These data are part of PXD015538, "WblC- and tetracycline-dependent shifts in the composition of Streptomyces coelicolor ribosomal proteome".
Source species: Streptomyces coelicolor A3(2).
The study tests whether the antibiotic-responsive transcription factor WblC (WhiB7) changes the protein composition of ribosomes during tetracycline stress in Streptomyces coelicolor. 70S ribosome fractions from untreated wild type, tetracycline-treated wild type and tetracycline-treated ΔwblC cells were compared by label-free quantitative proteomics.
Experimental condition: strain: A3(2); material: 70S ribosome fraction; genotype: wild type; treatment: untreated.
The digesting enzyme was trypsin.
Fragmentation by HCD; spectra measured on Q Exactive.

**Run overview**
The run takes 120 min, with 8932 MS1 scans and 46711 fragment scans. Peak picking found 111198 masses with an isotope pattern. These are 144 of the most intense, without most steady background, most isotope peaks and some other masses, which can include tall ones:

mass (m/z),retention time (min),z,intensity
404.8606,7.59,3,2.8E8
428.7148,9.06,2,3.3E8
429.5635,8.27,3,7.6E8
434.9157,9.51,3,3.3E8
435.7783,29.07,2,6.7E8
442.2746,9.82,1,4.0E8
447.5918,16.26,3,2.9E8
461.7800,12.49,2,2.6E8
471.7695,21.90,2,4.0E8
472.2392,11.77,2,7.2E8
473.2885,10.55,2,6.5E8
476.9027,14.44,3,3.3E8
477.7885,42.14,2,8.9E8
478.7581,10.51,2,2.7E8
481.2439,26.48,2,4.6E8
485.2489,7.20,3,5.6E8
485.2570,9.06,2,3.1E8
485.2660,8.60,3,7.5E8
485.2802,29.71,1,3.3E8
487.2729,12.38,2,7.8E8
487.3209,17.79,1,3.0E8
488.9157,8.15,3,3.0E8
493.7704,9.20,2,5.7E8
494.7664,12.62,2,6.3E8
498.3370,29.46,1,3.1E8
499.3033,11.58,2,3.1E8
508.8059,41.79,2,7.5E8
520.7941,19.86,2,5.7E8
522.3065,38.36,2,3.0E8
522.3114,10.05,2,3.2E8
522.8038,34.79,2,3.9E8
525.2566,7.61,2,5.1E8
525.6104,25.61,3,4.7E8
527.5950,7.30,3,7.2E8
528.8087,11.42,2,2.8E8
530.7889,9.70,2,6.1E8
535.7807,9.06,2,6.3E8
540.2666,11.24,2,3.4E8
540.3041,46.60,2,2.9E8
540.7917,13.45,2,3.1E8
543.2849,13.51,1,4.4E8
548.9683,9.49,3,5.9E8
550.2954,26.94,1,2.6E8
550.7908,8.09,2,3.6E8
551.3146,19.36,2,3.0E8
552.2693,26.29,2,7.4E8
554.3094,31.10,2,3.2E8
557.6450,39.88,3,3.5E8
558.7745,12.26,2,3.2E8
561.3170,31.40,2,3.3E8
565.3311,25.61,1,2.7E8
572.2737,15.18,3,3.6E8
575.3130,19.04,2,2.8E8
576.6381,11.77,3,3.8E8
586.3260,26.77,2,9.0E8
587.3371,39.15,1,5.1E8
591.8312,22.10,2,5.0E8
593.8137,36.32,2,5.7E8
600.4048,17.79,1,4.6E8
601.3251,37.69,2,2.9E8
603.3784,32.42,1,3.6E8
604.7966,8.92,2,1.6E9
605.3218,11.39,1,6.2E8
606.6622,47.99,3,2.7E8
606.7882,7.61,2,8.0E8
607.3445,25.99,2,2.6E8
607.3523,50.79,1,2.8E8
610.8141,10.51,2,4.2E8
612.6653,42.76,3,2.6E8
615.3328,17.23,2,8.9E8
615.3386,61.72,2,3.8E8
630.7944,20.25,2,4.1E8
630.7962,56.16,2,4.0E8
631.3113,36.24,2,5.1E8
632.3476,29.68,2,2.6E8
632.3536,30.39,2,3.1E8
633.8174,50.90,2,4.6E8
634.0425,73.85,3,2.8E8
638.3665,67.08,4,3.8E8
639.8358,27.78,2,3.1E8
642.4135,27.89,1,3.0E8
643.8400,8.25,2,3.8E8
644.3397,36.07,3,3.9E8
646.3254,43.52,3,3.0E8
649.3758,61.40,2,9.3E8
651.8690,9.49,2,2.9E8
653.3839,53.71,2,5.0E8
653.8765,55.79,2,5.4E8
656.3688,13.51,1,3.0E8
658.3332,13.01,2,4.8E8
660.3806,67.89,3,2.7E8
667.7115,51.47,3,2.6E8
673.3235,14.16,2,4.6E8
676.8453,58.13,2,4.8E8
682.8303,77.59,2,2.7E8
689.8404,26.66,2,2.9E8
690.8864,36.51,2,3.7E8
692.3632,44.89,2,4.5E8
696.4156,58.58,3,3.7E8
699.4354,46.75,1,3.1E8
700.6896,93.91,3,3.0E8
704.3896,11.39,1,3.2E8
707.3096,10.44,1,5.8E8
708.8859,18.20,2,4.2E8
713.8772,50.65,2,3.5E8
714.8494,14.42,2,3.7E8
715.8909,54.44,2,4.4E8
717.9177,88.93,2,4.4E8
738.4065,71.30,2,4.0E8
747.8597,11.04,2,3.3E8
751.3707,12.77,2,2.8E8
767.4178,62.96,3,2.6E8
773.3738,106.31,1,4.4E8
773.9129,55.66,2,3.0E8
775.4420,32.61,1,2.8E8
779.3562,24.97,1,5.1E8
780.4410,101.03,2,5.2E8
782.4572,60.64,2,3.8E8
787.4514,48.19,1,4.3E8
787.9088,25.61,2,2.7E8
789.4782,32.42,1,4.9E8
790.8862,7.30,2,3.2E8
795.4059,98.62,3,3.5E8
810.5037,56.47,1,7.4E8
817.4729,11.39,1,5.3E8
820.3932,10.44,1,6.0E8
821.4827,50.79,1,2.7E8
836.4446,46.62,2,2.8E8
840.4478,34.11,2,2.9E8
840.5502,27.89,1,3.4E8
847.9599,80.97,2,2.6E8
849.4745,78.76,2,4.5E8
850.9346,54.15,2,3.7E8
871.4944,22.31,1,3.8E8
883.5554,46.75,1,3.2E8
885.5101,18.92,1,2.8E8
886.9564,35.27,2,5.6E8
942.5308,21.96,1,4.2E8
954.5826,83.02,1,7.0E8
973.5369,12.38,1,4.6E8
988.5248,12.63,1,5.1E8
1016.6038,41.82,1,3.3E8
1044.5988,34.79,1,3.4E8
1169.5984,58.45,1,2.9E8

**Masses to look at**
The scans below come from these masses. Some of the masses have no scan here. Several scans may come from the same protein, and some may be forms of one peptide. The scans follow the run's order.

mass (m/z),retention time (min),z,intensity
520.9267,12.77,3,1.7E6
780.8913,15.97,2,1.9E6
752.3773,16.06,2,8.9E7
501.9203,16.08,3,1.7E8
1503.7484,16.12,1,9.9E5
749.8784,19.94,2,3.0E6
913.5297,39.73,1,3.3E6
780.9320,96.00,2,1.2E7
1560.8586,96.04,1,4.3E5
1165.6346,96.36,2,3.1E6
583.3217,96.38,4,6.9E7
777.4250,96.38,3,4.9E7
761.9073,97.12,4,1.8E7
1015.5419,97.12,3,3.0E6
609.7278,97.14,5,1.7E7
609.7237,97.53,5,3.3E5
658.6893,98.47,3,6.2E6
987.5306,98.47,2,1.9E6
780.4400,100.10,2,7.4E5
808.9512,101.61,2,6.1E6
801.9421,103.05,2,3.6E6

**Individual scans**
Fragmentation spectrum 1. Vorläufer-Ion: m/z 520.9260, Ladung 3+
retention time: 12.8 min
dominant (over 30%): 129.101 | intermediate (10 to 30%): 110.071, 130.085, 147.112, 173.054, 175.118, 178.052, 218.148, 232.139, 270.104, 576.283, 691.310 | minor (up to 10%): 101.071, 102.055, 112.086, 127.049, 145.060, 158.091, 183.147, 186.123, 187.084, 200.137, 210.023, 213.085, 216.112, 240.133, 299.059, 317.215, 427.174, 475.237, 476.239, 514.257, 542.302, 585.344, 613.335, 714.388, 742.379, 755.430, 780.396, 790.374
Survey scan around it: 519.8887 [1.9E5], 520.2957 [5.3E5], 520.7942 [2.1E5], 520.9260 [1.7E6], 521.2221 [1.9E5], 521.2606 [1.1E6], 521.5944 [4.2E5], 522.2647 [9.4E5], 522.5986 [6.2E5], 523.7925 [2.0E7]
Assignment: unknown

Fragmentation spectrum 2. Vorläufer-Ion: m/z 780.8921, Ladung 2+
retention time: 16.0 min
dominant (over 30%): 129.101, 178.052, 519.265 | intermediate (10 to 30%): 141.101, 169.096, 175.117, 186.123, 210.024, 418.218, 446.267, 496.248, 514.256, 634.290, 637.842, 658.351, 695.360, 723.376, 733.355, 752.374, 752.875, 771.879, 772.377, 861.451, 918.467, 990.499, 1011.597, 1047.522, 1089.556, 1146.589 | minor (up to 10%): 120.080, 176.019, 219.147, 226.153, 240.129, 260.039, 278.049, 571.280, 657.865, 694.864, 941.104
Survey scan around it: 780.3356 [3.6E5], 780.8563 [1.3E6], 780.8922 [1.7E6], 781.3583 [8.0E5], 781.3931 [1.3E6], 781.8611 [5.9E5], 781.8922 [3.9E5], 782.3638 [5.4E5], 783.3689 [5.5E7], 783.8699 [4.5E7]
Assignment: DGGGK[+57.0215]VEKVDTWGR (prob. 15%); alternatively DGGGKVEK[+57.0215]VDTWGR (prob. 15%); alternatively [+57.0215]-DGGGKVEKVDTWGR (prob. 5%)
Protein: Small ribosomal subunit protein bS6 (rpsF, Q9X8U2), if the peptide is right
Peak annotations (first sequence): y1 175.117, y3 418.218, y4 519.265, y5 634.290, y6 733.355, y7 861.451, y8 990.499, y9 1089.556, y10(2+) 637.842, y12(2+) 694.864, y13(2+) 723.376, b6 571.280, precursor-H2O(2+) 771.879, precursor-NH3(2+) 772.377

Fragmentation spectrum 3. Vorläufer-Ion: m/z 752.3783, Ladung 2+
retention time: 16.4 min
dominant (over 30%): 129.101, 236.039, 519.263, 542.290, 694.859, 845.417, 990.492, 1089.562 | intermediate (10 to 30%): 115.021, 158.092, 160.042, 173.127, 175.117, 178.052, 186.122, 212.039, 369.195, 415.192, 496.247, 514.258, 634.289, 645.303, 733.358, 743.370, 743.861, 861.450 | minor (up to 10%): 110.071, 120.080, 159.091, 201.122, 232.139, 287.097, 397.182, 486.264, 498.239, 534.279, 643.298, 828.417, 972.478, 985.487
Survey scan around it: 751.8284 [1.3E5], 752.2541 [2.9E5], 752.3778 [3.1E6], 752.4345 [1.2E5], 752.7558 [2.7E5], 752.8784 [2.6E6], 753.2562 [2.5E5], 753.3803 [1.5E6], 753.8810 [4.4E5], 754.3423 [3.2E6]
Assignment: DGGGKVEKVDTWGR (prob. 99%)
Protein: Small ribosomal subunit protein bS6 (rpsF, Q9X8U2)
Peak annotations: y1 175.117, y2 232.139, y4 519.263, y5 634.289, y6 733.358, y7 861.450, y8 990.492, y9 1089.562, y13(2+) 694.859, b4 287.097, b5 415.192, b6 514.258, b7 643.298, b10 985.487, y1-NH3 158.092, y8-H2O 972.478, b5-H2O 397.182, b6-H2O 496.247, a6 486.264, precursor-H2O(2+) 743.370, precursor-NH3(2+) 743.861, int. GK 186.122, W immonium 159.091

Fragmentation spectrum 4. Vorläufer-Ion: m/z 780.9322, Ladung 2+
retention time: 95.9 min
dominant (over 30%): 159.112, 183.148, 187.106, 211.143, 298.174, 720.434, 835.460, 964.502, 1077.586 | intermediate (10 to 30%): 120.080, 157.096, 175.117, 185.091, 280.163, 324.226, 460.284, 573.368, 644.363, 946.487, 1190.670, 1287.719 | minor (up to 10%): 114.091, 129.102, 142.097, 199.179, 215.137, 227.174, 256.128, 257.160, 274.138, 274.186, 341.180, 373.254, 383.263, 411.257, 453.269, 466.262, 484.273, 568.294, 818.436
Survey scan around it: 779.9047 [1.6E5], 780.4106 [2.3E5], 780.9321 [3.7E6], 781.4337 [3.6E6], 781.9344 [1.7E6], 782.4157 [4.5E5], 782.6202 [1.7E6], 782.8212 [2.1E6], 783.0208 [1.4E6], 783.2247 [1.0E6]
Assignment: SVSPLIEN[+0.9840]FLSVVR (prob. 99%)
Protein: Small ribosomal subunit protein bS6 (rpsF, Q9X8U2)
Peak annotations: y1 175.117, y2 274.186, y3 373.254, y4 460.284, y5 573.368, y6 720.434, y7 835.460, y8 964.502, y9 1077.586, y10 1190.670, y11 1287.719, y11(2+) 644.363, b2 187.106, b3 274.138, b5 484.273, y2-NH3 257.160, y7-NH3 818.436, y8-H2O 946.487, b3-H2O 256.128, b5-H2O 466.262, a2 159.112, int. SP-CO 157.096, int. PL-CO 183.148, int. SP 185.091, int. LI-CO 199.179, int. PL 211.143, int. LI 227.174, int. SPL-H2O 280.163, int. SPL 298.174, int. PLI 324.226, int. SPLI 411.257, int. PLIE 453.269, int. PLIEN[+0.9840] 568.294, F immonium 120.080

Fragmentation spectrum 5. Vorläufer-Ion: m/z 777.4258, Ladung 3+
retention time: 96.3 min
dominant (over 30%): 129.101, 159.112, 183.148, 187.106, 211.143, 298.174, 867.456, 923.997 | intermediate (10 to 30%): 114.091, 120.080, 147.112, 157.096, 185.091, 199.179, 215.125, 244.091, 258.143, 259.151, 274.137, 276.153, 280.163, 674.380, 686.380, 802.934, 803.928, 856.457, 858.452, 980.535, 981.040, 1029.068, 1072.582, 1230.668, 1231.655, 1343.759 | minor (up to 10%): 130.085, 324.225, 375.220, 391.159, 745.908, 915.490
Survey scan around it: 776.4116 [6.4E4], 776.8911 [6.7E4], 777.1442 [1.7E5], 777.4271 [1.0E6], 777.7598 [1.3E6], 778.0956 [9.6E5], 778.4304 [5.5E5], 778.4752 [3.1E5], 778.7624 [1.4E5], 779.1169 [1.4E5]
Compared with scan 4, the neutral mass is about 769.41 Da heavier. The peaks in common include scan 4's b2 and b3. Moved by the same mass, divided by the ion's charge: scan 4's y11(2+) to 1029.068 (y19(2+) here).
Assignment: SVSPLIENFLSVVRDGGGKVEK (prob. 99%)
Protein: Small ribosomal subunit protein bS6 (rpsF, Q9X8U2)
Peak annotations: y1 147.112, y2 276.153, y3 375.220, y7 674.380, y12 1230.668, y13 1343.759, y14(2+) 745.908, y15(2+) 802.934, y16(2+) 867.456, y17(2+) 923.997, y18(2+) 980.535, y19(2+) 1029.068, y19(3+) 686.380, y20(2+) 1072.582, b2 187.106, b3 274.137, y1-H2O 129.101, y1-NH3 130.085, y2-H2O 258.143, y16-H2O(2+) 858.452, y17-NH3(2+) 915.490, a2 159.112, int. SP-CO 157.096, int. PL-CO 183.148, int. SP 185.091, int. PL 211.143, int. EN 244.091, int. SPL-H2O 280.163, int. SPL 298.174, int. PLI 324.225, int. ENF 391.159, F immonium 120.080, y18(2+) M+1 981.040

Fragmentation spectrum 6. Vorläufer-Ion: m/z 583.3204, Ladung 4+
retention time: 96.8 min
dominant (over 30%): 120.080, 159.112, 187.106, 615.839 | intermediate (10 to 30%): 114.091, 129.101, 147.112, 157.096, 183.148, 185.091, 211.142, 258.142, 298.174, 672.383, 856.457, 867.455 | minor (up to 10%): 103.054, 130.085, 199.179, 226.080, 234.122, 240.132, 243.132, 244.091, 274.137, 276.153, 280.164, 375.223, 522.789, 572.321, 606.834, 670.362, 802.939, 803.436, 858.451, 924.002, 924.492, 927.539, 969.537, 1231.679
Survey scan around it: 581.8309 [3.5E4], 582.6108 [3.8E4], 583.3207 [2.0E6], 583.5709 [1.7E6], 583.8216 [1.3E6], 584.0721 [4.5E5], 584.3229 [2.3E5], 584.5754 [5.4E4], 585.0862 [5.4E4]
Same neutral mass as scan 5, in a different charge state and at about the same time. Recurring here: scan 5's b2, b3, y1, y2, y3, y15(2+), y16(2+) and y17(2+).
Assignment: SVSPLIENFLSVVRDGGGKVEK (prob. 99%)
Protein: Small ribosomal subunit protein bS6 (rpsF, Q9X8U2)
Peak annotations: y1 147.112, y2 276.153, y3 375.223, y10(2+) 522.789, y11(2+) 572.321, y12(2+) 615.839, y13(2+) 672.383, y15(2+) 802.939, y16(2+) 867.455, y17(2+) 924.002, b2 187.106, b3 274.137, y1-H2O 129.101, y1-NH3 130.085, y2-H2O 258.142, y12-H2O(2+) 606.834, y16-H2O(2+) 858.451, a2 159.112, int. SP-CO 157.096, int. PL-CO 183.148, int. SP 185.091, int. PL 211.142, int. EN-H2O 226.080, int. IE 243.132, int. EN 244.091, int. SPL-H2O 280.164, int. SPL 298.174, F immonium 120.080, y15(2+) M+1 803.436

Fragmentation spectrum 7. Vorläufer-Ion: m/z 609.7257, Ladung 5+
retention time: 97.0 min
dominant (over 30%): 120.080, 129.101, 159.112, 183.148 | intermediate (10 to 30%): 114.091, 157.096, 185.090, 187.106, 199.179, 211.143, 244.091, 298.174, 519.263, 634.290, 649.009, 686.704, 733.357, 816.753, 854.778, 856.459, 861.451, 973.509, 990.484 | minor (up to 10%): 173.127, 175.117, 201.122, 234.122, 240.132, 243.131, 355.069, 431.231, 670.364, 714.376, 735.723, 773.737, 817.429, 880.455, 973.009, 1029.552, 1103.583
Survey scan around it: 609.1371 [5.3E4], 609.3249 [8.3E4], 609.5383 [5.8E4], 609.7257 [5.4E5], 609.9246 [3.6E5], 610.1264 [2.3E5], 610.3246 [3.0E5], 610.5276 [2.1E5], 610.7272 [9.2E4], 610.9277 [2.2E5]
Relative to scan 5, this peptide measures about 714.34 Da heavier. Shared peaks include scan 5's b2. Moved by the same mass: that scan's y1 to 861.451 (y7 here), y2 to 990.484 (y8 here).
Assignment: SVSPLIENFLSVVRDGGGKVEKVDTWGR (prob. 90%)
Protein: Small ribosomal subunit protein bS6 (rpsF, Q9X8U2)
Peak annotations: y1 175.117, y4 519.263, y5 634.290, y6 733.357, y7 861.451, y7(2+) 431.231, y8 990.484, y18(2+) 973.009, y18(3+) 649.009, y19(2+) 1029.552, y19(3+) 686.704, y20(3+) 735.723, y21(3+) 773.737, y22(3+) 816.753, b2 187.106, a2 159.112, int. SP-CO 157.096, int. LS-CO 173.127, int. PL-CO 183.148, int. SP 185.090, int. LS 201.122, int. PL 211.143, int. IE 243.131, int. EN 244.091, int. SPL 298.174, int. PLIENF 714.376, F immonium 120.080, y18(2+) M+1 973.509

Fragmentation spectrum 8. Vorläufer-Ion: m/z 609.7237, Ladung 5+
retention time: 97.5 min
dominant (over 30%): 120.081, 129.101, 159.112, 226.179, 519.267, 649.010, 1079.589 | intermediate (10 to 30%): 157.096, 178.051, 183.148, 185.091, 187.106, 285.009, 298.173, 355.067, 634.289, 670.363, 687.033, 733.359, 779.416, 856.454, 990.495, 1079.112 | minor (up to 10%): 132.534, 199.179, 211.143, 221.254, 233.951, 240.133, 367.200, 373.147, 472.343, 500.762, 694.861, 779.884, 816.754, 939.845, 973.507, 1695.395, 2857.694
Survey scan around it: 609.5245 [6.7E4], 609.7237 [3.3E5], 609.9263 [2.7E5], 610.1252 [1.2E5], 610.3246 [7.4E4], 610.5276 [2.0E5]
The same precursor as scan 7. The peaks in common include that scan's b2, y4, y5, y6, y8, y18(3+) and y22(3+).
Assignment: SVSPLIENFLSVVRDGGGKVEKVDTWGR (prob. 90%)
Protein: Small ribosomal subunit protein bS6 (rpsF, Q9X8U2)
Peak annotations: y4 519.267, y5 634.289, y6 733.359, y8 990.495, y13(2+) 694.861, y18(3+) 649.010, y22(3+) 816.754, b2 187.106, a2 159.112, int. SP-CO 157.096, int. PL-CO 183.148, int. SP 185.091, int. PL 211.143, int. SPL 298.173, F immonium 120.081

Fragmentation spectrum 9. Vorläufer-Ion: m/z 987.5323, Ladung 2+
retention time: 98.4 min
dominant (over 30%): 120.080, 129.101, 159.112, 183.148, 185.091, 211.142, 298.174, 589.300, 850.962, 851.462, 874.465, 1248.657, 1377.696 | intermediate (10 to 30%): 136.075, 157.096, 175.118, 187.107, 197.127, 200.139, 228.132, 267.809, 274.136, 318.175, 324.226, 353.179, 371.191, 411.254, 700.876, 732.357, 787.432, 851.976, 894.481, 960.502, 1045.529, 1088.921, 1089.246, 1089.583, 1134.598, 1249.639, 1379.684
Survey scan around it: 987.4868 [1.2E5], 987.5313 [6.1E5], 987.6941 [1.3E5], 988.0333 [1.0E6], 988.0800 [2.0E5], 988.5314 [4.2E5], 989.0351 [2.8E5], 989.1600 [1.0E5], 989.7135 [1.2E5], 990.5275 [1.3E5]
Compared with scan 5, this peptide measures about 356.21 Da lighter. The peaks in common include that scan's b2 and b3. Moved by the same mass, divided by the ion's charge: that scan's y7 to 318.175 (y4 here), y12 to 874.465 (y9 here), y19(2+) to 850.962 (y16(2+) here), y20(2+) to 894.481 (y17(2+) here).
Assignment: SVSPLIENFLSVVRDGGGK (prob. 99%)
Protein: Small ribosomal subunit protein bS6 (rpsF, Q9X8U2)
Peak annotations: y4 318.175, y6 589.300, y8 787.432, y9 874.465, y11 1134.598, y12 1248.657, y13 1377.696, y16(2+) 850.962, y17(2+) 894.481, b2 187.107, b3 274.136, b4 371.191, y1-H2O 129.101, b4-H2O 353.179, a2 159.112, int. SP-CO 157.096, int. PL-CO 183.148, int. SP 185.091, int. PL 211.142, int. SPL 298.174, int. PLI 324.226, int. SPLI 411.254, F immonium 120.080, y16(2+) M+1 851.462

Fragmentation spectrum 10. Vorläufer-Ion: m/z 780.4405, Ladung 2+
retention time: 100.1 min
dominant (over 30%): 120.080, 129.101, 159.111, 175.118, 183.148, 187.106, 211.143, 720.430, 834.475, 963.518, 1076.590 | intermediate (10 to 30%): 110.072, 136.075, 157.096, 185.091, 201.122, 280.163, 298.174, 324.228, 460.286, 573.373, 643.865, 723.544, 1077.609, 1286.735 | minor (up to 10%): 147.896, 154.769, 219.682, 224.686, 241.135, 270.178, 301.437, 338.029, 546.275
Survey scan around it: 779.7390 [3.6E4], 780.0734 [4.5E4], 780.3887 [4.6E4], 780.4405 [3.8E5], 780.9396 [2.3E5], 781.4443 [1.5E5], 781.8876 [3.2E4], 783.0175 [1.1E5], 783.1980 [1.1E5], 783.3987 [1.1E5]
Compared with scan 4, the neutral mass is about 0.98 Da lighter. The peaks in common include that scan's b2, y1, y4, y5 and y6. Shifted by that mass, divided by the ion's charge: that scan's y7 to 834.475, y8 to 963.518, y9 to 1076.590, y11 to 1286.735, y11(2+) to 643.865.
Assignment: SVSPLIENFLSVVR (prob. 99%)
Protein: Small ribosomal subunit protein bS6 (rpsF, Q9X8U2)
Peak annotations: y1 175.118, y4 460.286, y5 573.373, y6 720.430, y7 834.475, y8 963.518, y9 1076.590, y11 1286.735, y11(2+) 643.865, b2 187.106, a2 159.111, int. SP-CO 157.096, int. PL-CO 183.148, int. SP 185.091, int. LS 201.122, int. PL 211.143, int. SPL-H2O 280.163, int. SPL 298.174, int. PLI 324.228, F immonium 120.080

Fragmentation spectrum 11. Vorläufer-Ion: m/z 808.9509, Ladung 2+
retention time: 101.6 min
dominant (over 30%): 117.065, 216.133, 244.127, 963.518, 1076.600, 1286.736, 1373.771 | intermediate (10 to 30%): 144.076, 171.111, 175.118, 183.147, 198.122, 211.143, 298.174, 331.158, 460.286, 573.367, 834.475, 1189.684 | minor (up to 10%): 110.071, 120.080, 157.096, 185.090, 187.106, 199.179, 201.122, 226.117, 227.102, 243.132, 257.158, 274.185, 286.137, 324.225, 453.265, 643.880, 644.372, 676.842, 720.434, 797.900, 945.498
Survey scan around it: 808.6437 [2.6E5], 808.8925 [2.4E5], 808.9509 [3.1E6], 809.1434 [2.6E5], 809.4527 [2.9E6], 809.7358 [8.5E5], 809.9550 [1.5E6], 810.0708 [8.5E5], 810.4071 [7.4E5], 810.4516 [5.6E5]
Relative to scan 10, this peptide measures about 57.02 Da heavier. The peaks in common include scan 10's y1, y4, y5, y6, y7, y8, y9 and y11. Moved by the same mass: scan 10's b2 to 244.127.
Assignment: [+57.0215]-SVSPLIENFLSVVR (prob. 60%)
Protein: Small ribosomal subunit protein bS6 (rpsF, Q9X8U2), if the peptide is right
Peak annotations: y1 175.118, y2 274.185, y4 460.286, y5 573.367, y6 720.434, y7 834.475, y8 963.518, y9 1076.600, y10 1189.684, y11 1286.736, y12 1373.771, b2 244.127, b3 331.158, y2-NH3 257.158, b2-H2O 226.117, a1 117.065, a2 216.133, int. SP-CO 157.096, int. PL-CO 183.147, int. SP 185.090, int. VS 187.106, int. LS 201.122, int. PL 211.143, int. IE 243.132, int. SPL 298.174, int. PLI 324.225, int. PLIE 453.265, F immonium 120.080

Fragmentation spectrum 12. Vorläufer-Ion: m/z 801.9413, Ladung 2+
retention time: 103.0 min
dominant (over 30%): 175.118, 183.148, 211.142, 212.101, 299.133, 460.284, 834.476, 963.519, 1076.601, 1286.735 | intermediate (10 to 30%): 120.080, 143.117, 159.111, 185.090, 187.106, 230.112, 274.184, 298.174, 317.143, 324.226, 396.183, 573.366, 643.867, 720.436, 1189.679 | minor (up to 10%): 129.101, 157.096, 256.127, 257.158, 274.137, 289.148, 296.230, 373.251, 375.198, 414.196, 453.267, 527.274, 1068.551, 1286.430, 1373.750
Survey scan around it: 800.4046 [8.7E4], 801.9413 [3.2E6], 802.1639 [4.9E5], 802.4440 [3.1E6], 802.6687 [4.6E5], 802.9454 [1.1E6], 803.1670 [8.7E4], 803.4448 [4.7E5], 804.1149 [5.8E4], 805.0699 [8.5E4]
Relative to scan 10, the neutral mass is about 43.00 Da heavier. The peaks in common include scan 10's y4, y5, y6, y7, y8, y9, y11 and y11(2+). Moved by the same mass: scan 10's b2 to 230.112.
Assignment: [+43.0058]-SVSPLIENFLSVVR (prob. 90%)
Protein: Small ribosomal subunit protein bS6 (rpsF, Q9X8U2)
Peak annotations: y1 175.118, y2 274.184, y3 373.251, y4 460.284, y5 573.366, y6 720.436, y7 834.476, y8 963.519, y9 1076.601, y10 1189.679, y11 1286.735, y11(2+) 643.867, b2 230.112, b3 317.143, b4 414.196, b5 527.274, y2-NH3 257.158, b2-H2O 212.101, b3-H2O 299.133, b4-H2O 396.183, a3 289.148, int. SP-CO 157.096, int. VS-CO 159.111, int. PL-CO 183.148, int. SP 185.090, int. VS 187.106, int. PL 211.142, int. SPL 298.174, int. PLI 324.226, int. NFL 375.198, int. PLIE 453.267, F immonium 120.080

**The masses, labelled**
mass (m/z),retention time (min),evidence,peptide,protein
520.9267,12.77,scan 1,unlabelled,-
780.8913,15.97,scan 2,DGGGK[+57.0215]VEKVDTWGR (only a guess),"rpsF, if the peptide is right"
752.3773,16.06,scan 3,DGGGKVEKVDTWGR,rpsF
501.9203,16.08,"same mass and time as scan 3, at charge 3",DGGGKVEKVDTWGR,rpsF
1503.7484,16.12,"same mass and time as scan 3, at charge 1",DGGGKVEKVDTWGR,rpsF
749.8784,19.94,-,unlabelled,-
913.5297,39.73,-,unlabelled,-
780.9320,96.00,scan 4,SVSPLIEN[+0.9840]FLSVVR,rpsF
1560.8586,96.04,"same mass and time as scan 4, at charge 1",SVSPLIEN[+0.9840]FLSVVR,rpsF
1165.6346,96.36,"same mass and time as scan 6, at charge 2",SVSPLIENFLSVVRDGGGKVEK,rpsF
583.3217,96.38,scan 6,SVSPLIENFLSVVRDGGGKVEK,rpsF
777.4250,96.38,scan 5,SVSPLIENFLSVVRDGGGKVEK,rpsF
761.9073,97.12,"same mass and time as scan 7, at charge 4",SVSPLIENFLSVVRDGGGKVEKVDTWGR,rpsF
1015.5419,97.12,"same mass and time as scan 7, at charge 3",SVSPLIENFLSVVRDGGGKVEKVDTWGR,rpsF
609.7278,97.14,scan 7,SVSPLIENFLSVVRDGGGKVEKVDTWGR,rpsF
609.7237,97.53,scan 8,SVSPLIENFLSVVRDGGGKVEKVDTWGR,rpsF
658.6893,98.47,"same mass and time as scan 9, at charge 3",SVSPLIENFLSVVRDGGGK,rpsF
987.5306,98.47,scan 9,SVSPLIENFLSVVRDGGGK,rpsF
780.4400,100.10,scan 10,SVSPLIENFLSVVR,rpsF
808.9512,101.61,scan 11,[+57.0215]-SVSPLIENFLSVVR (uncertain),"rpsF, if the peptide is right"
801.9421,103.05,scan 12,[+43.0058]-SVSPLIENFLSVVR,rpsF

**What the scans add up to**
- Scans 3, 4, 5, 6, 7, 8, 9, 10 and 12: 5 peptides of Small ribosomal subunit protein bS6 (rpsF, Q9X8U2). These scans cover residues 18-45 of its 96 residues. Scans 2 and 11 may belong here too.